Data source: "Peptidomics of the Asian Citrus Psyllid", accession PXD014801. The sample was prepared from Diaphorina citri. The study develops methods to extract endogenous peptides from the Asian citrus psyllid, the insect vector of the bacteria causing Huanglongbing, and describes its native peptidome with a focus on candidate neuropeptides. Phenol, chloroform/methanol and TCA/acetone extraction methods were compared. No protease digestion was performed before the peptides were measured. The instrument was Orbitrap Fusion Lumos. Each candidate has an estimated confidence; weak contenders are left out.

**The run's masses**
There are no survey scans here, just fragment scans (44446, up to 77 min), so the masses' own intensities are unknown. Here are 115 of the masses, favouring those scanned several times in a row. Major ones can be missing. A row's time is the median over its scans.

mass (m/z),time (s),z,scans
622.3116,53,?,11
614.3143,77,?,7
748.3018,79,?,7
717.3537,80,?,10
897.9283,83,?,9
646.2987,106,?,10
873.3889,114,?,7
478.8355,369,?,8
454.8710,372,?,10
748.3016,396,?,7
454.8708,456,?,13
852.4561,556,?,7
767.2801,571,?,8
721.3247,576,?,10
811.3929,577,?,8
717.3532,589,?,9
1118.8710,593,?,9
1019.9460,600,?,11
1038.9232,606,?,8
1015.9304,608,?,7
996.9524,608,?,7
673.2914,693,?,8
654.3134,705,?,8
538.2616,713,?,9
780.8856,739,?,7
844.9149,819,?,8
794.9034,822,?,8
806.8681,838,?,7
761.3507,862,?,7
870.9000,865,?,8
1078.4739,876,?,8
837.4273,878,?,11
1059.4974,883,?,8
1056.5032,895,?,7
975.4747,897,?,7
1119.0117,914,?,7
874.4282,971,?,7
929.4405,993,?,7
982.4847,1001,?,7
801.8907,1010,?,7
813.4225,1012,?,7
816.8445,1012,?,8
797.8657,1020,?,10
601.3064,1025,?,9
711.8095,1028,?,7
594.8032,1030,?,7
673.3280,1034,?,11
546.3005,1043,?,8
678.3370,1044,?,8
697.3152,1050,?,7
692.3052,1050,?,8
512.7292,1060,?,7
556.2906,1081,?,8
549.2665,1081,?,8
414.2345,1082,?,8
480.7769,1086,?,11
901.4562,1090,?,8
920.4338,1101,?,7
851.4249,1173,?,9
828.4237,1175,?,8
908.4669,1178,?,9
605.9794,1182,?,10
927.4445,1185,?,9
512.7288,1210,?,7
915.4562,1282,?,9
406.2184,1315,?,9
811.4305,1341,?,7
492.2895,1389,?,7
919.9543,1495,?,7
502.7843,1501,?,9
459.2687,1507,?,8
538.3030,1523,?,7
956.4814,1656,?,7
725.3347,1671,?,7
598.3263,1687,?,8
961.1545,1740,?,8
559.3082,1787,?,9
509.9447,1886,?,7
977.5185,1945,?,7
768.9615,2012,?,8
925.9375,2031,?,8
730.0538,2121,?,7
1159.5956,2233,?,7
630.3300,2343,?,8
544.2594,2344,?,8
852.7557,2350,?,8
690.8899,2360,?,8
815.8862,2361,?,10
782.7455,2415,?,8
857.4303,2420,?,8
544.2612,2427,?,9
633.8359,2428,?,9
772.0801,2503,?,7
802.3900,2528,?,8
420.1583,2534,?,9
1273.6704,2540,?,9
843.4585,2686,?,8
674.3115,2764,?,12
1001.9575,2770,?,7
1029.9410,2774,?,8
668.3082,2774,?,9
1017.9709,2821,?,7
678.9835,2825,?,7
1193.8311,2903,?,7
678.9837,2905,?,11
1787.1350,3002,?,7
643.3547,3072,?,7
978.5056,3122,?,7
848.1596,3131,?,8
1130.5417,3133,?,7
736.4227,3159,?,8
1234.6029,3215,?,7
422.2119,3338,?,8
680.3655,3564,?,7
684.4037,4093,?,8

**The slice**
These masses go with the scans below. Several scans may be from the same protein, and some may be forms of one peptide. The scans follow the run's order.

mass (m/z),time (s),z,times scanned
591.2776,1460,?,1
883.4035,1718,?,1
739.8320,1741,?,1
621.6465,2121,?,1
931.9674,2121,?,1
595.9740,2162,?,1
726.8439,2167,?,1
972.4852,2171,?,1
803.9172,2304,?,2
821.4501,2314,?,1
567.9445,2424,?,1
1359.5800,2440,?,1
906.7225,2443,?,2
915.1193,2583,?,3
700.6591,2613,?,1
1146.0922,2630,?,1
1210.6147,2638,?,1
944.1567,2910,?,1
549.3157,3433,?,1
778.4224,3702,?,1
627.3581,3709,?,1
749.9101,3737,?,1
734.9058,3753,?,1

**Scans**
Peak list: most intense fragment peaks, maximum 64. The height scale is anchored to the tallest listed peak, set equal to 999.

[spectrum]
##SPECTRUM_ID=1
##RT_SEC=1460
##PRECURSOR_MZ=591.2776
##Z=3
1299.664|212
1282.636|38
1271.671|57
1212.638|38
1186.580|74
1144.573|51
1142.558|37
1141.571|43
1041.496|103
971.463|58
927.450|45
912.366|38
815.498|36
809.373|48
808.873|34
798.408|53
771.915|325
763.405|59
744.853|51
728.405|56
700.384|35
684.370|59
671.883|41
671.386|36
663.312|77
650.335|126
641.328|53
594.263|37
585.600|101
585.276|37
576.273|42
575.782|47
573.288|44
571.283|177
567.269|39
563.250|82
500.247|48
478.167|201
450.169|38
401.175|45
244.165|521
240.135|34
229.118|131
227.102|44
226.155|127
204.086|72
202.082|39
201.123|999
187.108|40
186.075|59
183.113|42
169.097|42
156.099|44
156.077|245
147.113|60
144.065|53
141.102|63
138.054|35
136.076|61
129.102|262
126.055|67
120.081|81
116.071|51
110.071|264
Identified fragments: 110.071 is imm H | 156.077 is y1 | 571.283 is b5 | 1041.496 is b9 | 585.600 is parent-NH3^3+ | 120.081 is imm F | 663.312 is b11^2+ | 136.076 is imm Y | 684.370 is b6 | 798.408 is b7 | 744.853 is b12^2+ | 809.373 is b13^2+ M+1 | 500.247 is b4 | 401.175 is b3 | 927.450 is b8 | 594.263 is y4 | 585.276 is parent-H2O^3+ | 808.873 is b13^2+
First choice: REDVALNENHFYQH
Estimated confidence: very high, 99%
Source protein: Allergen Cr-PI (LOC103514781, A0A1S4EI64)

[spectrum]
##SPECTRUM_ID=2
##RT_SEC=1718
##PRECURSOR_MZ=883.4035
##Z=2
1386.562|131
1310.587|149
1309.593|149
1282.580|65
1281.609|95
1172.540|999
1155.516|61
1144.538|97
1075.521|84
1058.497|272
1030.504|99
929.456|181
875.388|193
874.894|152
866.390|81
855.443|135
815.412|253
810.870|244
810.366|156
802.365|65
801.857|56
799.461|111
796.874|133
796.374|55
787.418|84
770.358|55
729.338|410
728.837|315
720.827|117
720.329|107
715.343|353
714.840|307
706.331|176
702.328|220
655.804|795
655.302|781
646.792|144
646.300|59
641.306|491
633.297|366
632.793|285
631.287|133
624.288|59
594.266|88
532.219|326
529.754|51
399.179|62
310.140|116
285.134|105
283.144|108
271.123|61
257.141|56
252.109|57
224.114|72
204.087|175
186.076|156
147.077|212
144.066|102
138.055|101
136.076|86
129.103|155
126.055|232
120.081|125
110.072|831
Identified fragments: 1172.540 is b10 | 110.072 is imm H | 655.804 is b11^2+ M+1 | 655.302 is b11^2+ | 729.338 is b12^2+ M+1 | 532.219 is b4 | 728.837 is b12^2+ | 1058.497 is b9 | 815.412 is b7 | 810.870 is b13^2+ M+1 | 702.328 is b6 | 147.077 is y1 | 875.388 is parent-NH3^2+ M+1 | 929.456 is b8 | 810.366 is b13^2+ | 874.894 is parent-NH3^2+ | 1310.587 is b11 M+1 | 1309.593 is b11 | 646.792 is b11-NH3^2+ | 631.287 is b5 | 120.081 is imm F | 720.827 is b12-NH3^2+ M+1 | 310.140 is y2 | 720.329 is b12-NH3^2+ | 285.134 is internal-HF | 1030.504 is a9 | 1144.538 is a10 | 1281.609 is a11 | 594.266 is y4 | 136.076 is imm Y | 787.418 is a7 | 224.114 is internal-NH-CO | 802.365 is b13-NH3^2+ M+1 | 399.179 is b3-H2O | 271.123 is b2-NH3 | 1155.516 is b10-NH3 | 646.300 is b11-H2O^2+ | 252.109 is internal-NH | 801.857 is b13-NH3^2+ | 257.141 is internal-HF-CO | 529.754 is b9^2+
First choice: MREDVALNENHFYQ
Estimated confidence: very high, 99%
Source protein: Allergen Cr-PI (LOC103514781, A0A1S4EI64)

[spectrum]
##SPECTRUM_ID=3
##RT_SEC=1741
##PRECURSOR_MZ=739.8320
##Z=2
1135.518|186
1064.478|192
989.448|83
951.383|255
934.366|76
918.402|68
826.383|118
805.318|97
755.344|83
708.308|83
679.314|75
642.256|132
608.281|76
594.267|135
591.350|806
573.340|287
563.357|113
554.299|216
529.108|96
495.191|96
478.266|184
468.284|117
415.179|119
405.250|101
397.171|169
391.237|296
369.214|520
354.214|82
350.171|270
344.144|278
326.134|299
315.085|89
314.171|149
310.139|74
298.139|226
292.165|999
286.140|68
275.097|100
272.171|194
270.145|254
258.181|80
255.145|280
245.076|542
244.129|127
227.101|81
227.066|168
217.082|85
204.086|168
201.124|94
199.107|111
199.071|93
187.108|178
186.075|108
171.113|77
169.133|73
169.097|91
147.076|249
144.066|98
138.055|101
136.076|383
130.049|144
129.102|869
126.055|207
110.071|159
Relative to scan 2, this peptide measures about 287.14 Da lighter. Shared peaks include that scan's y1, y2 and y4. Shifted by that mass: that scan's b4 to 245.076 (b2 here), b5 to 344.144 (b3 here), b6 to 415.179 (b4 here).
Identified fragments: 245.076 is b2 | 136.076 is imm Y | 326.134 is b3-H2O | 344.144 is b3 | 147.076 is y1 | 1064.478 is y8 | 1135.518 is y9 | 397.171 is b4-H2O | 227.066 is b2-H2O | 110.071 is imm H | 130.049 is y1-NH3 | 594.267 is y4 | 415.179 is b4 | 495.191 is internal-NENH | 217.082 is a2 | 708.308 is y5 | 934.366 is y7-NH3 | 310.139 is y2 | 286.140 is internal-DVA
First choice: EDVALNENHFYQ
Estimated confidence: very high, 99%
Source protein: Allergen Cr-PI (LOC103514781, A0A1S4EI64)

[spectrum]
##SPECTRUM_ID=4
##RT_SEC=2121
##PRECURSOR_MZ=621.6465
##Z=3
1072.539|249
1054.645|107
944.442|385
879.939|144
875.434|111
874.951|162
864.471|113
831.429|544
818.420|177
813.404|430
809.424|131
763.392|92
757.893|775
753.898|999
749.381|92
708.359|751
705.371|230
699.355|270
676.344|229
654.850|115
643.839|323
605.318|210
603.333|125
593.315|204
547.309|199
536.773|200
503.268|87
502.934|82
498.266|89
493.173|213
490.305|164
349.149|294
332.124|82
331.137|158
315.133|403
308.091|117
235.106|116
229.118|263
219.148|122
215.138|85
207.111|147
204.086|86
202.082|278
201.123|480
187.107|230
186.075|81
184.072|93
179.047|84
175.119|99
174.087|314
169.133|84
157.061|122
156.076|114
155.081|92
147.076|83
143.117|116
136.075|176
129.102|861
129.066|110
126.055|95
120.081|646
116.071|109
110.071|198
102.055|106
Identified fragments: 757.893 is y12^2+ | 708.359 is y11^2+ | 120.081 is imm F | 831.429 is y13^2+ | 201.123 is internal-VE-CO | 813.404 is y6 | 944.442 is y7 | 643.839 is y10^2+ | 174.087 is a2 | 349.149 is b3 | 202.082 is b2 | 699.355 is y11-H2O^2+ | 229.118 is internal-VE | 1072.539 is y8 | 676.344 is y5 | 593.315 is y9^2+ | 536.773 is y8^2+ | 110.071 is imm H | 874.951 is y14^2+ | 331.137 is b3-H2O | 207.111 is internal-SF-CO | 235.106 is internal-SF | 102.055 is imm E | 184.072 is b2-H2O | 749.381 is y12-NH3^2+ | 215.138 is internal-TI | 332.124 is b3-NH3
First choice: NSFVETIKMHEQRIM
Estimated confidence: very high, 99%
Source protein: Allergen Cr-PI (LOC103514781, A0A1S4EI64)

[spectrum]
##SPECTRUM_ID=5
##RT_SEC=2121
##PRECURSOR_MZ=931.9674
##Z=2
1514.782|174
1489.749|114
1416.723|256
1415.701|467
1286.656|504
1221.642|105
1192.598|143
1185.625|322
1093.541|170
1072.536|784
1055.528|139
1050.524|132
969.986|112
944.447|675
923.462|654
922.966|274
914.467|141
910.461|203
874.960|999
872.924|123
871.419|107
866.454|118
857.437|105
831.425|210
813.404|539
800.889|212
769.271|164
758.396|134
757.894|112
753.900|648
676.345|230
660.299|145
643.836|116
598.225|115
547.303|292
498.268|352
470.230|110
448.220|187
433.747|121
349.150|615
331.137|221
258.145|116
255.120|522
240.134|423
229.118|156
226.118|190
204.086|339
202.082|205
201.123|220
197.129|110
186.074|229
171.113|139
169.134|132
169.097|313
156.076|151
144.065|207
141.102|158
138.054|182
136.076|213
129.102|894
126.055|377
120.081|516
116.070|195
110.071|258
Same neutral mass as scan 4, at another charge and at about the same time. Recurring here: scan 4's y5, y6, y7, y8, y10^2+, y12^2+, y13^2+ and y14^2+.
Identified fragments: 874.960 is y14^2+ | 1072.536 is y8 | 944.447 is y7 | 923.462 is parent-NH3^2+ | 349.150 is b3 | 813.404 is y6 | 120.081 is imm F | 1286.656 is y10 | 1415.701 is y11 | 1185.625 is y9 | 547.303 is y4 | 922.966 is parent-H2O^2+ | 110.071 is imm H | 676.345 is y5 | 331.137 is b3-H2O | 201.123 is internal-VE-CO | 800.889 is b13^2+ | 831.425 is y13^2+ | 202.082 is b2 | 448.220 is b4 | 1514.782 is y12 | 229.118 is internal-VE | 660.299 is b6-H2O | 1055.528 is y8-NH3 | 758.396 is y12^2+ M+1 | 1050.524 is b9 | 643.836 is y10^2+ | 757.894 is y12^2+ | 857.437 is b14^2+
First choice: NSFVETIKMHEQRIM
Estimated confidence: very high, 99%
Source protein: Allergen Cr-PI (LOC103514781, A0A1S4EI64)

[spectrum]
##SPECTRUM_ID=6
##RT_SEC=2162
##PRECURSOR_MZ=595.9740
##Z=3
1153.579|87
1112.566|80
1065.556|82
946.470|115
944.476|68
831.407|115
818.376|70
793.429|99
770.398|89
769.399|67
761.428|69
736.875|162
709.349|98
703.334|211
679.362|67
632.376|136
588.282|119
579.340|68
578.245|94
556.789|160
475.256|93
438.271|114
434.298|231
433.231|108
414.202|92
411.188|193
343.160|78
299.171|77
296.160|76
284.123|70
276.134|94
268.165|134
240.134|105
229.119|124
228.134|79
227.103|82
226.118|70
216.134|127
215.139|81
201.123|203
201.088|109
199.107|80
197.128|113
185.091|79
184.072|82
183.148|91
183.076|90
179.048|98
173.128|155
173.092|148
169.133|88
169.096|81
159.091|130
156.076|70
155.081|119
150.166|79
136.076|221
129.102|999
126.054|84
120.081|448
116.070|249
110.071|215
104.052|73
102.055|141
Identified fragments: 116.070 is y1 | 703.334 is y7 | 411.188 is b4-H2O | 736.875 is y14^2+ | 556.789 is y11-H2O^2+ | 173.092 is a2 | 102.055 is a1 | 588.282 is y6-H2O | 946.470 is y9 | 201.088 is b2 | 793.429 is y15^2+ | 709.349 is b7-H2O | 475.256 is y5 | 414.202 is internal-DLNA | 183.076 is b2-H2O | 1065.556 is b10-H2O | 1112.566 is y11-H2O | 343.160 is internal-DLN | 299.171 is internal-LNA | 296.160 is b3-H2O | 104.052 is imm M | 818.376 is y8 | 679.362 is y13^2+
First choice: EAIDLNAIKDPMGSSKP
Estimated confidence: very high, 99%
Source protein: Allergen Cr-PI (LOC103514781, A0A1S4EI64)

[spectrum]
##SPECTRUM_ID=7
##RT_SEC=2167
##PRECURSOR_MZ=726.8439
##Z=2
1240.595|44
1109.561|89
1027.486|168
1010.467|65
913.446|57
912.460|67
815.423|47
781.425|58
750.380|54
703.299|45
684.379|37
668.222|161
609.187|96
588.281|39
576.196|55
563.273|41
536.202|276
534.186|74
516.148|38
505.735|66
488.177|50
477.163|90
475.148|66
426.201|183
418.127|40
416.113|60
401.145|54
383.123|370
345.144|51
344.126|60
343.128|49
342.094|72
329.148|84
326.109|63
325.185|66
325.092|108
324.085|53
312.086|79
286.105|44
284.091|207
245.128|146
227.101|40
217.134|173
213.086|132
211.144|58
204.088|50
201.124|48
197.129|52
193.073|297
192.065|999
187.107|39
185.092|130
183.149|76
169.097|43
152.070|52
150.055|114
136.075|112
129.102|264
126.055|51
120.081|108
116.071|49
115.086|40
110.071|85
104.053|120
Identified fragments: 426.201 is y3 | 1027.486 is b10 | 213.086 is b2 | 185.092 is a2 | 104.053 is imm M | 136.075 is imm Y | 120.081 is imm F | 1109.561 is y10 | 329.148 is y2 | 325.185 is internal-PIN | 505.735 is b10-NH3^2+ | 1010.467 is b10-NH3 | 344.126 is b3 | 913.446 is b9 | 401.145 is b4 | 750.380 is y6 | 488.177 is b5 | 703.299 is b7 | 1240.595 is y11 | 588.281 is internal-PMGSSK
First choice: DPMGSSKPINPFY
Estimated confidence: very high, 99%
Source protein: Allergen Cr-PI (LOC103514781, A0A1S4EI64)

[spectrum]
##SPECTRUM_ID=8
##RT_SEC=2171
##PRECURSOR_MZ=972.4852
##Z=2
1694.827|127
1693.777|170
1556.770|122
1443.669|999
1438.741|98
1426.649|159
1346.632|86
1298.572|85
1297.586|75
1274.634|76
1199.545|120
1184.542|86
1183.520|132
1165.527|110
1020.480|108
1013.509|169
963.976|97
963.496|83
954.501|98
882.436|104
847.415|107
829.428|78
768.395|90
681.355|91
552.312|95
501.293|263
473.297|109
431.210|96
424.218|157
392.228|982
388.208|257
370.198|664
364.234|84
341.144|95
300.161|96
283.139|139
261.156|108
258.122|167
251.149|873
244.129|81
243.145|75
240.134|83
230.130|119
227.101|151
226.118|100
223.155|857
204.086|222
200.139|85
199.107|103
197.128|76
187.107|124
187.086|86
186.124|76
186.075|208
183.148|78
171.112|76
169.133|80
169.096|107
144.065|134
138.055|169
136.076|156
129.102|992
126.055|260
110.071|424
Identified fragments: 1443.669 is y11 | 129.102 is y1-H2O | 251.149 is b2 | 223.155 is a2 | 370.198 is b3-H2O | 110.071 is imm H | 501.293 is b4 | 388.208 is b3 | 1426.649 is y11-NH3 | 424.218 is y3 | 136.076 is imm Y | 1556.770 is y12 | 1199.545 is y9 | 473.297 is a4 | 261.156 is y2 | 847.415 is y13^2+ | 882.436 is y7 | 963.976 is parent-NH3^2+ | 431.210 is internal-PFW | 552.312 is y4 | 681.355 is y5 | 768.395 is y6 | 1346.632 is y10 | 364.234 is internal-IHL | 244.129 is y2-NH3 | 243.145 is y2-H2O
First choice: HIHLPFWMNSEKYNK
Estimated confidence: very high, 99%
Source protein: Allergen Cr-PI (LOC103514781, A0A1S4EI64)

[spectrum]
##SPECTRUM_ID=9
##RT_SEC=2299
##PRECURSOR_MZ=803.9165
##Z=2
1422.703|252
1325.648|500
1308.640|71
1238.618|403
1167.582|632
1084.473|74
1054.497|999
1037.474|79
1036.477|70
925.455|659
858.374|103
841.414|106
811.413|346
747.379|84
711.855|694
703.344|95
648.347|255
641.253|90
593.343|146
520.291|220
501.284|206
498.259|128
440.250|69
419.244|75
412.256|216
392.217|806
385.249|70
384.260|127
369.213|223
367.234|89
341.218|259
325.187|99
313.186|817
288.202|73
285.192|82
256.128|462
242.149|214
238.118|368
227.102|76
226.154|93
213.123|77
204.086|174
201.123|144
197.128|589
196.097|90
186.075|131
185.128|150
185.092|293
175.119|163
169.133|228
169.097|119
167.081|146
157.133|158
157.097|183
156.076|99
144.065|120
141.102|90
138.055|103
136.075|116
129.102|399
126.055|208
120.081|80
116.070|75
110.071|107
Identified fragments: 1054.497 is y8 | 711.855 is y12^2+ | 925.455 is y7 | 1167.582 is y9 | 1325.648 is y11 | 256.128 is internal-APS | 1238.618 is y10 | 238.118 is internal-APS-H2O | 811.413 is y6 | 185.092 is internal-PS | 341.218 is a4 | 648.347 is y5 | 1422.703 is y12 | 369.213 is b4 | 520.291 is y4 | 412.256 is a5 | 157.097 is internal-PS-CO | 175.119 is y1 | 157.133 is a2 | 185.128 is b2 | 167.081 is internal-PS-H2O | 498.259 is internal-PSALE | 169.097 is internal-AP | 136.075 is imm Y | 703.344 is y12-NH3^2+ | 141.102 is internal-AP-CO | 747.379 is y13^2+ | 1037.474 is y8-NH3 | 419.244 is y3 | 288.202 is y2 | 1036.477 is y8-H2O | 440.250 is b5
First choice: LAPSALENYQTMLR
Estimated confidence: very high, 99%
Source protein: Allergen Cr-PI (LOC103514781, A0A1S4EI64)

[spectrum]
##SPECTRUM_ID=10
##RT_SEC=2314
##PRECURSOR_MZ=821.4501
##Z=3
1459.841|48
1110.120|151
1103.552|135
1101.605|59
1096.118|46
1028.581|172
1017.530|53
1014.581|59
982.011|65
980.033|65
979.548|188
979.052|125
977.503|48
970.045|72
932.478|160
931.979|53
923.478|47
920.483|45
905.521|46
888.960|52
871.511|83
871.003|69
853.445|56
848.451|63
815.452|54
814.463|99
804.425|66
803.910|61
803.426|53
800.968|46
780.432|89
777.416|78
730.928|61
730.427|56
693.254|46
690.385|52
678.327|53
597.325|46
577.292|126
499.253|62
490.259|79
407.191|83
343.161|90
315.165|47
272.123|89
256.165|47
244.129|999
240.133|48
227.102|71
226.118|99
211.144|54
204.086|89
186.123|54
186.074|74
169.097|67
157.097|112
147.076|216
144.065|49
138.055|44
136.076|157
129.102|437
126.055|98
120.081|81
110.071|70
Identified fragments: 244.129 is y2 | 147.076 is y1 | 979.548 is b18^2+ M+1 | 1028.581 is b19^2+ | 136.076 is imm Y | 1110.120 is b20^2+ | 979.052 is b18^2+ | 226.118 is y2-H2O | 814.463 is b15^2+ | 780.432 is b7 | 407.191 is y3 | 871.511 is b16^2+ M+1 | 970.045 is b18-H2O^2+ | 227.102 is y2-NH3 | 110.071 is imm H | 871.003 is b16^2+ | 169.097 is internal-PA | 730.928 is b13^2+ M+1 | 1101.605 is b20-NH3^2+ | 730.427 is b13^2+ | 815.452 is parent-H2O^3+ | 211.144 is internal-LP | 1017.530 is y18-NH3^2+ | 1459.841 is b13 | 905.521 is b17-H2O^2+ | 597.325 is internal-PAISEV
First choice: AIVQRPDTKHLSLPAISEVYPQ
Estimated confidence: high, 90%
Source protein: Allergen Cr-PI (LOC103514781, A0A1S4EI64)

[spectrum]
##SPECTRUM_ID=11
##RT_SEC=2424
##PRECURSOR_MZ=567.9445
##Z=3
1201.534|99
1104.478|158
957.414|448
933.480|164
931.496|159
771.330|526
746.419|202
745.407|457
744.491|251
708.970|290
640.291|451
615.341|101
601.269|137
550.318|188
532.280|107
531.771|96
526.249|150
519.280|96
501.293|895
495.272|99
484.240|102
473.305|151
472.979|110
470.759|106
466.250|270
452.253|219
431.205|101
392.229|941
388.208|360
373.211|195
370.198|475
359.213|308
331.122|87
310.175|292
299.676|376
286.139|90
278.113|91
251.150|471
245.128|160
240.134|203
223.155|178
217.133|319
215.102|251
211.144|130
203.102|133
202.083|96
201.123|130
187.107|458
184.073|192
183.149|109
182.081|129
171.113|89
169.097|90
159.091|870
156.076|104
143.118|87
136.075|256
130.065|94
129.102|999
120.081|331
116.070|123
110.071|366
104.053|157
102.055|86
Compared with scan 8, the neutral mass is about 242.14 Da lighter. Shared peaks include that scan's b2, b3 and b4. Moved by the same mass: that scan's y4 to 310.175 (y2 here), y6 to 526.249 (y4 here), y7 to 640.291 (y5 here), y9 to 957.414 (y7 here), y10 to 1104.478 (y8 here).
Identified fragments: 501.293 is b4 | 159.091 is imm W | 771.330 is y6 | 370.198 is b3-H2O | 251.150 is b2 | 745.407 is b6 | 640.291 is y5 | 957.414 is y7 | 299.676 is b5^2+ | 110.071 is imm H | 388.208 is b3 | 120.081 is imm F | 217.133 is internal-PF-CO | 310.175 is y2 | 466.250 is b7^2+ | 136.075 is imm Y | 373.211 is b6^2+ | 184.073 is internal-NS-H2O | 223.155 is a2 | 245.128 is internal-PF | 931.496 is b7 | 1104.478 is y8 | 104.053 is imm M | 526.249 is y4 | 601.269 is y9^2+ | 211.144 is internal-LP | 182.081 is y1 | 183.149 is internal-LP-CO | 431.205 is internal-PFW | 495.272 is internal-HLPF | 1201.534 is y9 | 531.771 is b8^2+ | 202.083 is internal-NS | 331.122 is internal-NSE | 102.055 is imm E
First choice: HIHLPFWMNSEKY
Estimated confidence: very high, 99%
Source protein: Allergen Cr-PI (LOC103514781, A0A1S4EI64)

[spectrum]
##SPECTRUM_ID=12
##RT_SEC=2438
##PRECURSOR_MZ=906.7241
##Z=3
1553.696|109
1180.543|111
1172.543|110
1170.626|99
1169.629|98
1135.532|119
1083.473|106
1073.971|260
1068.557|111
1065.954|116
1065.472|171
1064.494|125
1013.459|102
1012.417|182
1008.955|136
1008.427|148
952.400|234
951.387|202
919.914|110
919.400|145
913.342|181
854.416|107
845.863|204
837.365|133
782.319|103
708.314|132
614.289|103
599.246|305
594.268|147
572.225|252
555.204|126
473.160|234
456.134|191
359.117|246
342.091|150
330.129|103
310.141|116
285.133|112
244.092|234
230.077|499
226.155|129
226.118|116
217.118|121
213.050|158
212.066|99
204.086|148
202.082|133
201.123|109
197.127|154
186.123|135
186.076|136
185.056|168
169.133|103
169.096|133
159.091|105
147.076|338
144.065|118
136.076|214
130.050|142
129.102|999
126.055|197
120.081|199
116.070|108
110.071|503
Compared with scan 2, the neutral mass is about 952.36 Da heavier. The peaks in common include scan 2's y1, y2 and y4.
Identified fragments: 110.071 is imm H | 230.077 is b2 | 147.076 is y1 | 1073.971 is y17^2+ | 572.225 is b5 | 359.117 is b3 | 244.092 is internal-NE | 473.160 is b4 | 136.076 is imm Y | 951.387 is y7 | 120.081 is imm F | 456.134 is b4-NH3 | 1065.472 is y17-NH3^2+ | 213.050 is b2-NH3 | 342.091 is b3-NH3 | 594.268 is y4 | 130.050 is y1-NH3 | 202.082 is a2 | 837.365 is y6 | 708.314 is y5 | 555.204 is b5-NH3 | 1064.494 is y8 | 1135.532 is y9 | 310.141 is y2 | 285.133 is internal-HF | 1180.543 is y19^2+ | 212.066 is b2-H2O
First choice: DNENVMSYMREDVALNENHFYQ
Estimated confidence: very high, 99%
Source protein: Allergen Cr-PI (LOC103514781, A0A1S4EI64)

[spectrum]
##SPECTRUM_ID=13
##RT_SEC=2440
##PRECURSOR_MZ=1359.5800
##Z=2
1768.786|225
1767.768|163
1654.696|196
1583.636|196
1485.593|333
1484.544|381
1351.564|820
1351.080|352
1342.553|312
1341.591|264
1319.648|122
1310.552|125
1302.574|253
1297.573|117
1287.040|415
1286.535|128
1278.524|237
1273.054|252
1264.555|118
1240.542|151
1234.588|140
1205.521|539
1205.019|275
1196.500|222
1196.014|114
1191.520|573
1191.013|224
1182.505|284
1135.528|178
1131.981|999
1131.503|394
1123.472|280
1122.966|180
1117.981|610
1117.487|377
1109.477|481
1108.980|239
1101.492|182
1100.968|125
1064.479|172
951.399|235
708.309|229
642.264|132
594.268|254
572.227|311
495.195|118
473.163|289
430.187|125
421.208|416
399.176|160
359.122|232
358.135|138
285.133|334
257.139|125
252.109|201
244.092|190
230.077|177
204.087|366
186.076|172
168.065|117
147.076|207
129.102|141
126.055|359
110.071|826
Same neutral mass as scan 12, at another charge and at about the same time. Shared peaks include scan 12's b4, b5, y1, y4, y5, y7, y8 and y9.
Identified fragments: 110.071 is imm H | 1351.564 is b11-H2O | 1205.521 is b20^2+ M+1 | 1131.503 is b19^2+ | 1117.487 is y9-H2O | 1351.080 is parent-NH3^2+ | 572.227 is b5 | 473.163 is b4 | 1123.472 is b19-NH3^2+ M+1 | 1205.019 is b20^2+ | 594.268 is y4 | 951.399 is y7 | 359.122 is b3 | 708.309 is y5 | 1196.500 is b20-NH3^2+ | 147.076 is y1 | 1583.636 is b13 | 1654.696 is b14 | 1122.966 is b19-NH3^2+ | 1135.528 is y9 | 230.077 is b2 | 1064.479 is y8 | 1767.768 is b15 | 399.176 is internal-NHF | 1234.588 is y10 | 358.135 is internal-NEN | 1286.535 is b21^2+ | 495.195 is internal-NENH | 1196.014 is b20-H2O^2+
First choice: DNENVMSYMREDVALNENHFYQ
Estimated confidence: very high, 99%
Source protein: Allergen Cr-PI (LOC103514781, A0A1S4EI64)

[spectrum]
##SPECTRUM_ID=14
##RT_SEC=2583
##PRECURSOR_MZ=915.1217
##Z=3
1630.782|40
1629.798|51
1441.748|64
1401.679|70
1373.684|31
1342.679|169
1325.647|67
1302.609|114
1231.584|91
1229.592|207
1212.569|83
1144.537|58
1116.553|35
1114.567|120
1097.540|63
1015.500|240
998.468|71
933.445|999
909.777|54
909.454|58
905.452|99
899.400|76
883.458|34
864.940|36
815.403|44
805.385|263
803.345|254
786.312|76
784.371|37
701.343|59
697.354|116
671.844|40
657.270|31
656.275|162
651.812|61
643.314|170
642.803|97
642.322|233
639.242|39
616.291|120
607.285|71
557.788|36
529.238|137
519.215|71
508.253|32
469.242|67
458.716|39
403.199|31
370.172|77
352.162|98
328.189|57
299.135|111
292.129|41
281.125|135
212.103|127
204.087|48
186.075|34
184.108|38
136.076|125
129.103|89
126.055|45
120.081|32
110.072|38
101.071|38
Identified fragments: 933.445 is b7 | 805.385 is b6 | 803.345 is y6 | 1015.500 is y8 | 642.322 is b5 | 1229.592 is y10 | 1342.679 is y11 | 656.275 is y5 | 529.238 is b4 | 281.125 is internal-PNS-H2O | 212.103 is internal-PN | 136.076 is imm Y | 1114.567 is y9 | 616.291 is b10^2+ | 1302.609 is b11 | 299.135 is internal-PNS | 905.452 is a7 | 642.803 is b11-H2O^2+ | 1231.584 is b10 | 1212.569 is y10-NH3 | 370.172 is internal-PNSA | 786.312 is y6-NH3 | 899.400 is y7-NH3 | 607.285 is b10-H2O^2+ | 998.468 is y8-NH3 | 519.215 is y4 | 1401.679 is b12 | 1325.647 is y11-NH3 | 469.242 is internal-PNSAV | 1441.748 is y12 | 1097.540 is y9-NH3 | 651.812 is b11^2+ | 701.343 is b12^2+ | 1144.537 is b9 | 909.454 is parent-NH3^3+ | 328.189 is internal-VLD | 1629.798 is b14 | 815.403 is b14^2+ | 292.129 is internal-YQ | 671.844 is y11^2+ | 639.242 is y5-NH3 | 458.716 is y7^2+ | 110.072 is imm H | 184.108 is internal-PN-CO | 101.071 is imm Q | 864.940 is b15^2+ | 557.788 is y9^2+ | 1116.553 is a9 | 120.081 is imm F | 508.253 is y8^2+ | 403.199 is b6^2+ | 1373.684 is a12
First choice: RQEDIYQPNSAVLDVVIFHRDDN
Estimated confidence: very high, 99%
Source protein: Allergen Cr-PI (LOC103514781, A0A1S4EI64)

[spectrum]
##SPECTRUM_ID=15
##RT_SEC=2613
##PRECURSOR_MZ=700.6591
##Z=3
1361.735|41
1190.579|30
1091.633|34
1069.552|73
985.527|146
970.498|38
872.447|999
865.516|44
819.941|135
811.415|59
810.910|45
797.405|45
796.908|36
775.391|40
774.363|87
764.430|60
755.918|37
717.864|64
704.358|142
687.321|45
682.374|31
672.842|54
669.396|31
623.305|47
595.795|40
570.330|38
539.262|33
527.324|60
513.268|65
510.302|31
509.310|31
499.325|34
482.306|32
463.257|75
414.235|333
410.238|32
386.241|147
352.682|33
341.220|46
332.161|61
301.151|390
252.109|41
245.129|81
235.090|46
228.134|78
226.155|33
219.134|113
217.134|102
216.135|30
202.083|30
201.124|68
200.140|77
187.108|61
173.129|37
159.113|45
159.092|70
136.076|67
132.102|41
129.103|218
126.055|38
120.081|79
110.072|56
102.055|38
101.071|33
Identified fragments: 120.081 is imm F | 159.092 is imm W | 136.076 is imm Y | 717.864 is b11^2+ | 811.415 is b12^2+ M+1 | 110.072 is imm H | 235.090 is y2 | 810.910 is b12^2+ | 252.109 is b2 | 595.795 is b9^2+ | 102.055 is imm E | 539.262 is b8^2+ | 101.071 is imm Q | 1190.579 is b9
First choice: NHFYQHIHLPFWMNSE
Estimated confidence: high, 90%
Source protein: Allergen Cr-PI (LOC103514781, A0A1S4EI64)

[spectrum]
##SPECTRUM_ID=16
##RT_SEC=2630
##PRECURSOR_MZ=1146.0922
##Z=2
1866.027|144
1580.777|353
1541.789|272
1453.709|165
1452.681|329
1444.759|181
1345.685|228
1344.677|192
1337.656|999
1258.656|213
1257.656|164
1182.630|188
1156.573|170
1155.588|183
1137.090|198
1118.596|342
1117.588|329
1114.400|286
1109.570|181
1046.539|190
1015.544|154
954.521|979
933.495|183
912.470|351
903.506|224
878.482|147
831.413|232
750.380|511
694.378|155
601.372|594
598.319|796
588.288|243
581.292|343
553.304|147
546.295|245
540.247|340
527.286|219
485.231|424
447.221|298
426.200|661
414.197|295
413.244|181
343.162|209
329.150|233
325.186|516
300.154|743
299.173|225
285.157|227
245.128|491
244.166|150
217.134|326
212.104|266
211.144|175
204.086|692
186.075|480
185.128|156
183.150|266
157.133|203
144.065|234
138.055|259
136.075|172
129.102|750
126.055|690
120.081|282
Compared with scan 7, this peptide measures about 838.50 Da heavier. Shared peaks include that scan's y2, y3, y6 and y10. Shifted by that mass: that scan's b3 to 1182.630 (b11 here), b7 to 1541.789 (b15 here).
Identified fragments: 1337.656 is y12 | 954.521 is b9 | 598.319 is b6 | 300.154 is b3 | 426.200 is y3 | 325.186 is internal-PIN | 750.380 is y6 | 245.128 is internal-PF | 1580.777 is y14 | 581.292 is b6-NH3 | 540.247 is y4 | 1452.681 is y13 | 217.134 is internal-PF-CO | 414.197 is internal-DLNA | 120.081 is imm F | 1541.789 is b15 | 212.104 is internal-NP | 183.150 is internal-PI-CO | 329.150 is y2 | 299.173 is internal-LNA | 527.286 is b5 | 343.162 is internal-DLN | 157.133 is a2 | 1137.090 is parent-H2O^2+ | 1046.539 is b20-H2O^2+ | 1182.630 is b11 | 933.495 is b18^2+ | 1109.570 is y10 | 413.244 is b4 | 211.144 is internal-PI | 136.075 is imm Y | 185.128 is b2 | 694.378 is b7-NH3 | 878.482 is y7
First choice: AIDLNAIKDPMGSSKPINPFY
Estimated confidence: very high, 99%
Source protein: Allergen Cr-PI (LOC103514781, A0A1S4EI64)

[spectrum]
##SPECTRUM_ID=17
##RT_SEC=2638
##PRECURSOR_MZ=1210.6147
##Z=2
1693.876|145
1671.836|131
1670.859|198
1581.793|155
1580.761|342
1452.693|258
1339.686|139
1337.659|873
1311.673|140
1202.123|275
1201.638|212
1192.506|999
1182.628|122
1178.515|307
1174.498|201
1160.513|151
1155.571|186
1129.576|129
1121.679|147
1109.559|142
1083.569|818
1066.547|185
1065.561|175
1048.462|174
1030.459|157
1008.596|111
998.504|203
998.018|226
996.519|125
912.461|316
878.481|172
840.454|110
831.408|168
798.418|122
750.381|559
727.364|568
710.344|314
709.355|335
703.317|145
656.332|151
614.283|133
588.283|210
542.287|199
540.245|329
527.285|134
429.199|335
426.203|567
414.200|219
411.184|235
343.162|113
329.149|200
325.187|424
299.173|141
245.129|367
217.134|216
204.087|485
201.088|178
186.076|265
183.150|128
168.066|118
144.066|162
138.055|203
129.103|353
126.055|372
Relative to scan 16, this peptide measures about 129.05 Da heavier. Recurring here: scan 16's y3, y4, y6, y7, y10, y12, y13 and y14. Moved by the same mass: that scan's b3 to 429.199 (b4 here), b4 to 542.287 (b5 here), b5 to 656.332 (b6 here), b6 to 727.364 (b7 here), b9 to 1083.569 (b10 here).
Identified fragments: 1337.659 is y12 | 1083.569 is b10 | 727.364 is b7 | 426.203 is y3 | 750.381 is y6 | 325.187 is internal-PIN | 245.129 is internal-PF | 1580.761 is y14 | 429.199 is b4 | 709.355 is b7-H2O | 540.245 is y4 | 710.344 is b7-NH3 | 1452.693 is y13 | 411.184 is b4-H2O | 998.018 is b19^2+ | 414.200 is internal-DLNA | 217.134 is internal-PF-CO | 588.283 is internal-PMGSSK | 329.149 is y2 | 542.287 is b5 | 1670.859 is b16 | 1066.547 is b10-NH3 | 201.088 is b2 | 1065.561 is b10-H2O | 878.481 is y7 | 656.332 is b6 | 1693.876 is y15 | 1109.559 is y10 | 299.173 is internal-LNA | 1311.673 is b12 | 996.519 is y18^2+ | 343.162 is internal-DLN | 840.454 is b8
First choice: EAIDLNAIKDPMGSSKPINPFY
Estimated confidence: very high, 99%
Source protein: Allergen Cr-PI (LOC103514781, A0A1S4EI64)

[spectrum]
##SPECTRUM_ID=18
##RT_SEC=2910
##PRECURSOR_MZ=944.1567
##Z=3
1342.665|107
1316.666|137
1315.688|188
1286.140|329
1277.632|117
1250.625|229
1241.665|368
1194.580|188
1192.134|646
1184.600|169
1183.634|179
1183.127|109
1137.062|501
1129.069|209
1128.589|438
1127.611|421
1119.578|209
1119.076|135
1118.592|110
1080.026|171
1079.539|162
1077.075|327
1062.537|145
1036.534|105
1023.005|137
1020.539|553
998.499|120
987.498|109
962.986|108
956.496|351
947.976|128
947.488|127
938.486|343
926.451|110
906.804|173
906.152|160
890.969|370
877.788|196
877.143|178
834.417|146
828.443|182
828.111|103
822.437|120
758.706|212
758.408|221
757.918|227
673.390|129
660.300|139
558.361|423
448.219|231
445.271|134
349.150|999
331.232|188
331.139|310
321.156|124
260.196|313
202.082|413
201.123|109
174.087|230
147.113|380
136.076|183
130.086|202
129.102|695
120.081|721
Against scan 5, the neutral mass is about 967.53 Da heavier. Shared peaks include that scan's b2, b3 and b4. Moved by the same mass, divided by the ion's charge: scan 5's y10^2+ to 1127.611 (y19^2+ here), y12^2+ to 1241.665 (y21^2+ here).
Identified fragments: 349.150 is b3 | 120.081 is imm F | 129.102 is y1-H2O | 1192.134 is y20^2+ | 1020.539 is y17^2+ | 1137.062 is b19^2+ | 558.361 is y5 | 1127.611 is y19^2+ | 202.082 is b2 | 147.113 is y1 | 890.969 is y15^2+ | 1241.665 is y21^2+ | 956.496 is y16^2+ | 938.486 is parent-NH3^3+ | 1286.140 is b22^2+ | 1077.075 is y18^2+ | 260.196 is y2 | 331.139 is b3-H2O | 448.219 is b4 | 174.087 is a2 | 1250.625 is b21^2+ | 757.918 is y13^2+ | 1119.578 is y19-NH3^2+ M+1 | 130.086 is y1-NH3 | 331.232 is y3 | 828.443 is y21^3+ M+1 | 1183.634 is y20-NH3^2+ | 1184.600 is b20-H2O^2+ | 1079.539 is b18^2+ | 660.300 is b6-H2O | 1023.005 is b17^2+ | 1119.076 is y19-NH3^2+ | 445.271 is y4 | 673.390 is y6 | 947.976 is y16-NH3^2+ | 947.488 is y16-H2O^2+ | 321.156 is a3 | 822.437 is y14^2+ | 1277.632 is b22-NH3^2+ | 1118.592 is y19-H2O^2+ | 987.498 is b16^2+ | 1183.127 is y20-H2O^2+ | 1342.665 is b23^2+ | 828.111 is y21^3+
First choice: NSFVETIKMHEQRIMEAIDLNAIK
Estimated confidence: very high, 99%
Source protein: Allergen Cr-PI (LOC103514781, A0A1S4EI64)

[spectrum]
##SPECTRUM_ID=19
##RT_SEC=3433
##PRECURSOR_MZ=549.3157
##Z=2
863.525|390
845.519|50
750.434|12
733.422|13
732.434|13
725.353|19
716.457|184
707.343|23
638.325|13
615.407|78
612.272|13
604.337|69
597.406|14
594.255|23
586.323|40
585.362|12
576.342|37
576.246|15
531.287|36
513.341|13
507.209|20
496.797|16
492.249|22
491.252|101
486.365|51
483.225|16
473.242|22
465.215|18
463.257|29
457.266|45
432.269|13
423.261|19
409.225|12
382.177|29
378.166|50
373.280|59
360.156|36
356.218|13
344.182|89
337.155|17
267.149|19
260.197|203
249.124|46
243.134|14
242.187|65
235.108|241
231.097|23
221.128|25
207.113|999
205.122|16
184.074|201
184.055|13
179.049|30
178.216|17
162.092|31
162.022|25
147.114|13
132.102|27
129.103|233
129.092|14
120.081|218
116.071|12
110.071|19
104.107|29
Identified fragments: 207.113 is a2 | 863.525 is y7 | 235.108 is b2 | 120.081 is imm F | 260.197 is y2 | 716.457 is y6 | 491.252 is internal-FTEL | 344.182 is internal-TEL | 615.407 is y5 | 242.187 is y2-H2O | 373.280 is y3 | 486.365 is y4 | 845.519 is y7-H2O | 378.166 is internal-FTE | 249.124 is internal-FT | 457.266 is internal-TELL | 360.156 is internal-FTE-H2O | 382.177 is b3 | 132.102 is y1 | 221.128 is internal-FT-CO | 707.343 is b6-H2O | 594.255 is b5-H2O | 231.097 is internal-TE | 423.261 is y7-H2O^2+ | 725.353 is b6 | 465.215 is b4-H2O | 496.797 is y8-H2O^2+ | 483.225 is b4 | 243.134 is internal-EL | 356.218 is internal-ELL | 432.269 is y7^2+ | 612.272 is b5
First choice: SFFTELLKL
Estimated confidence: very high, 99%
Source protein: Allergen Cr-PI (LOC103514781, A0A1S4EI64)

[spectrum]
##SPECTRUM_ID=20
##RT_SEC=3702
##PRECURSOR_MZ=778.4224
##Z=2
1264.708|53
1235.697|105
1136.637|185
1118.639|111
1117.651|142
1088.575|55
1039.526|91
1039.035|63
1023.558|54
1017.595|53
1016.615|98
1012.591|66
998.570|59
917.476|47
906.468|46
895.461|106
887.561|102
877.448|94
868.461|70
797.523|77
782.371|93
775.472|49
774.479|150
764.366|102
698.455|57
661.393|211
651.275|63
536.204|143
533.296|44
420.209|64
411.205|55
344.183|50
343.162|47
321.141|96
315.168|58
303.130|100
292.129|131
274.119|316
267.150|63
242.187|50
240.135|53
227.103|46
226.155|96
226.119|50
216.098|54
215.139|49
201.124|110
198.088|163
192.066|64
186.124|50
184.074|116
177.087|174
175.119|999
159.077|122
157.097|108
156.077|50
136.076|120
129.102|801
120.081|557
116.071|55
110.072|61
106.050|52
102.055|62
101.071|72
Identified fragments: 129.102 is internal-VG-CO | 120.081 is imm F | 274.119 is b3-H2O | 661.393 is y7 | 1136.637 is b10 | 177.087 is y2 | 198.088 is internal-GSA-H2O | 774.479 is y8 | 1117.651 is y11 | 292.129 is b3 | 159.077 is y2-H2O | 1118.639 is b10-H2O | 157.097 is internal-VG | 895.461 is b8 | 1235.697 is b11 | 887.561 is y9 | 764.366 is b7-H2O | 303.130 is y4-H2O | 1016.615 is y10 | 321.141 is y4 | 877.448 is b8-H2O | 782.371 is b7 | 420.209 is y5 | 651.275 is b6-H2O | 102.055 is imm E | 998.570 is y10-H2O | 315.168 is internal-VGSA | 1023.558 is b9 | 216.098 is internal-GSA | 1264.708 is y12 | 106.050 is y1 | 242.187 is internal-LK | 344.183 is internal-TEL | 533.296 is y6
First choice: GSFFTELLKLVGSAS
Estimated confidence: very high, 99%
Source protein: Allergen Cr-PI (LOC103514781, A0A1S4EI64)

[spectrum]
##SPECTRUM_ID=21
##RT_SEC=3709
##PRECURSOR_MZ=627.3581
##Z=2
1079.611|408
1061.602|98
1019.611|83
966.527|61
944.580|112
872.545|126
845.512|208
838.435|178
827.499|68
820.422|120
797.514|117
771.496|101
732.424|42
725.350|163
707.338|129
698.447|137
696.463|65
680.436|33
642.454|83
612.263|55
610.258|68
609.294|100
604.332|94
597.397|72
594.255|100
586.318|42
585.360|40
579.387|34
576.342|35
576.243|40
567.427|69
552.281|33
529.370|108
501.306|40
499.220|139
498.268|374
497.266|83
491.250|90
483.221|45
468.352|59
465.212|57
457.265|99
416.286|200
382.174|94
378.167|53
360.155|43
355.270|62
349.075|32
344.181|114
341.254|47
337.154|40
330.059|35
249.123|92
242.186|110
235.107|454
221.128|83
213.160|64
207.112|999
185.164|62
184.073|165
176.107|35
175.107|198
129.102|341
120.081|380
Relative to scan 19, the neutral mass is about 156.08 Da heavier. The peaks in common include that scan's b2, b3, b4, b5 and b6. Moved by the same mass: that scan's y2 to 416.286 (y4 here), y3 to 529.370 (y5 here), y4 to 642.454 (y6 here), y5 to 771.496 (y7 here), y6 to 872.545 (y8 here).
Identified fragments: 207.112 is a2 | 235.107 is b2 | 1079.611 is b9 | 120.081 is imm F | 416.286 is y4 | 175.107 is y2 | 838.435 is b7 | 725.350 is b6 | 707.338 is b6-H2O | 872.545 is y8 | 820.422 is b7-H2O | 344.181 is internal-TEL | 242.186 is internal-LK | 529.370 is y5 | 771.496 is y7 | 594.255 is b5-H2O | 457.265 is internal-TELL | 1061.602 is b9-H2O | 382.174 is b3 | 249.123 is internal-FT | 491.250 is internal-FTEL | 221.128 is internal-FT-CO | 642.454 is y6 | 1019.611 is y9 | 213.160 is internal-LV | 185.164 is internal-LV-CO | 355.270 is internal-LLK | 966.527 is b8 | 468.352 is internal-LLKL | 465.212 is b4-H2O | 612.263 is b5 | 378.167 is internal-FTE | 341.254 is internal-KLV | 483.221 is b4 | 360.155 is internal-FTE-H2O | 501.306 is y9-H2O^2+
First choice: SFFTELLKLVG
Estimated confidence: very high, 99%
Source protein: Allergen Cr-PI (LOC103514781, A0A1S4EI64)

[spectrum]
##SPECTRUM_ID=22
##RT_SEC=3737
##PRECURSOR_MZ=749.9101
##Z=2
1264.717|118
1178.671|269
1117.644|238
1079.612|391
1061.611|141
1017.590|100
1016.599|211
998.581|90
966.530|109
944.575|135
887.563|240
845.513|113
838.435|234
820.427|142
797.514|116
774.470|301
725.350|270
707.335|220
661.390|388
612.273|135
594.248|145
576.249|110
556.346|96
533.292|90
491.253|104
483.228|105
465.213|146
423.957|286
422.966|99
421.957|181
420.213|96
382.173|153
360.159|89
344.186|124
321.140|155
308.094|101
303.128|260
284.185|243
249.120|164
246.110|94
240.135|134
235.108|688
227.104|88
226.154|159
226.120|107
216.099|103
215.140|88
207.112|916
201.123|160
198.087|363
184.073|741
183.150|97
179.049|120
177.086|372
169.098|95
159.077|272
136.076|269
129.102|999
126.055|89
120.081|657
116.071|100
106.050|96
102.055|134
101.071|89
Against scan 20, this peptide measures about 57.02 Da lighter. Shared peaks include that scan's y5, y6, y7, y8, y9, y10, y11 and y12. Shifted by that mass: scan 20's b3 to 235.108 (b2 here), b7 to 725.350 (b6 here), b8 to 838.435 (b7 here), b9 to 966.530 (b8 here), b10 to 1079.612 (b9 here).
Identified fragments: 207.112 is a2 | 235.108 is b2 | 120.081 is imm F | 1079.612 is b9 | 661.390 is y7 | 177.086 is y2 | 198.087 is internal-GSA-H2O | 774.470 is y8 | 159.077 is y2-H2O | 725.350 is b6 | 1178.671 is b10 | 303.128 is y4-H2O | 887.563 is y9 | 1117.644 is y11 | 838.435 is b7 | 707.335 is b6-H2O | 1016.599 is y10 | 321.140 is y4 | 382.173 is b3 | 465.213 is b4-H2O | 594.248 is b5-H2O | 820.427 is b7-H2O | 1061.611 is b9-H2O | 612.273 is b5 | 102.055 is imm E | 1264.717 is y12 | 966.530 is b8 | 483.228 is b4 | 491.253 is internal-FTEL | 216.099 is internal-GSA | 106.050 is y1 | 420.213 is y5 | 246.110 is y3-H2O | 998.581 is y10-H2O | 533.292 is y6
First choice: SFFTELLKLVGSAS
Estimated confidence: very high, 99%
Source protein: Allergen Cr-PI (LOC103514781, A0A1S4EI64)

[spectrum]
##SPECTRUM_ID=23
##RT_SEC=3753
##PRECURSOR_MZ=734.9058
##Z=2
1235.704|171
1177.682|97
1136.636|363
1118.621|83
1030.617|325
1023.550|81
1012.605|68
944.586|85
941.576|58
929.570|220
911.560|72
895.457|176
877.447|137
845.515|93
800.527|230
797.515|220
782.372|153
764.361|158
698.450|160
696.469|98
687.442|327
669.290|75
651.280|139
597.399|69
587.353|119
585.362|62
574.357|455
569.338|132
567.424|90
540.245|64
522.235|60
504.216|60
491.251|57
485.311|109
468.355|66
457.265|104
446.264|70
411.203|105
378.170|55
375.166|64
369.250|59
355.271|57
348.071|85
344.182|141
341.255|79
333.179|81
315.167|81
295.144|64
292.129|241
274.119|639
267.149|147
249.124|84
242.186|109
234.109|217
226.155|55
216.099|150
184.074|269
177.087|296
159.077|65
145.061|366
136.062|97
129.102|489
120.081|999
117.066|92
Compared with scan 20, this peptide measures about 87.03 Da lighter. Recurring here: scan 20's b3, b7, b8, b9, b10 and b11. Shifted by that mass: scan 20's y4 to 234.109 (y3 here), y5 to 333.179 (y4 here), y6 to 446.264 (y5 here), y7 to 574.357 (y6 here), y8 to 687.442 (y7 here).
Identified fragments: 120.081 is imm F | 274.119 is b3-H2O | 574.357 is y6 | 145.061 is b2 | 1136.636 is b10 | 687.442 is y7 | 1030.617 is y10 | 177.087 is y2 | 292.129 is b3 | 800.527 is y8 | 929.570 is y9 | 234.109 is y3 | 895.457 is b8 | 1235.704 is b11 | 764.361 is b7-H2O | 782.372 is b7 | 216.099 is y3-H2O | 267.149 is internal-FF-CO | 344.182 is internal-TEL | 651.280 is b6-H2O | 877.447 is b8-H2O | 242.186 is internal-LK | 457.265 is internal-TELL | 1177.682 is y11 | 117.066 is a2 | 249.124 is internal-FT | 1118.621 is b10-H2O | 1023.550 is b9 | 315.167 is y4-H2O | 333.179 is y4 | 341.255 is internal-KLV | 669.290 is b6 | 911.560 is y9-H2O | 446.264 is y5 | 1012.605 is y10-H2O | 468.355 is internal-LLKL | 159.077 is y2-H2O | 295.144 is internal-FF | 540.245 is b5 | 522.235 is b5-H2O | 491.251 is internal-FTEL | 355.271 is internal-LLK
First choice: GSFFTELLKLVGSA
Estimated confidence: very high, 99%
Source protein: Allergen Cr-PI (LOC103514781, A0A1S4EI64)

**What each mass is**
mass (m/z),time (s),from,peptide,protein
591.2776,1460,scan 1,REDVALNENHFYQH,Allergen Cr-PI (A0A1S4EI64)
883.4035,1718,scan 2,MREDVALNENHFYQ,Allergen Cr-PI (A0A1S4EI64)
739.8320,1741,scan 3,EDVALNENHFYQ,Allergen Cr-PI (A0A1S4EI64)
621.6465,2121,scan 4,NSFVETIKMHEQRIM,Allergen Cr-PI (A0A1S4EI64)
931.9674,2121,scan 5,NSFVETIKMHEQRIM,Allergen Cr-PI (A0A1S4EI64)
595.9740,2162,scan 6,EAIDLNAIKDPMGSSKP,Allergen Cr-PI (A0A1S4EI64)
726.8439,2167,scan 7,DPMGSSKPINPFY,Allergen Cr-PI (A0A1S4EI64)
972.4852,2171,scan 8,HIHLPFWMNSEKYNK,Allergen Cr-PI (A0A1S4EI64)
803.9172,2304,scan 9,LAPSALENYQTMLR,Allergen Cr-PI (A0A1S4EI64)
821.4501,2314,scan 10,AIVQRPDTKHLSLPAISEVYPQ,Allergen Cr-PI (A0A1S4EI64)
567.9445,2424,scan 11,HIHLPFWMNSEKY,Allergen Cr-PI (A0A1S4EI64)
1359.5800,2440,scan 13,DNENVMSYMREDVALNENHFYQ,Allergen Cr-PI (A0A1S4EI64)
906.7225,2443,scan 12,DNENVMSYMREDVALNENHFYQ,Allergen Cr-PI (A0A1S4EI64)
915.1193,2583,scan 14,RQEDIYQPNSAVLDVVIFHRDDN,Allergen Cr-PI (A0A1S4EI64)
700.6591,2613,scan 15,NHFYQHIHLPFWMNSE,Allergen Cr-PI (A0A1S4EI64)
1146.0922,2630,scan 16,AIDLNAIKDPMGSSKPINPFY,Allergen Cr-PI (A0A1S4EI64)
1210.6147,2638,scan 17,EAIDLNAIKDPMGSSKPINPFY,Allergen Cr-PI (A0A1S4EI64)
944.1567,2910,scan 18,NSFVETIKMHEQRIMEAIDLNAIK,Allergen Cr-PI (A0A1S4EI64)
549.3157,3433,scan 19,SFFTELLKL,Allergen Cr-PI (A0A1S4EI64)
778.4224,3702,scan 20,GSFFTELLKLVGSAS,Allergen Cr-PI (A0A1S4EI64)
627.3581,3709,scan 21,SFFTELLKLVG,Allergen Cr-PI (A0A1S4EI64)
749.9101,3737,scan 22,SFFTELLKLVGSAS,Allergen Cr-PI (A0A1S4EI64)
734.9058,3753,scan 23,GSFFTELLKLVGSA,Allergen Cr-PI (A0A1S4EI64)

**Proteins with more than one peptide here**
- Scans 1, 2, 3, 4, 5, 6, 7, 8, 9, 10, 11, 12, 13, 14, 15, 16, 17, 18, 19, 20, 21, 22 and 23: 21 peptides of Allergen Cr-PI (LOC103514781, A0A1S4EI64). These scans cover residues 147-168, 215-251, 450-486, 508-522, 530-543 and 991-1013 of its 1078 residues.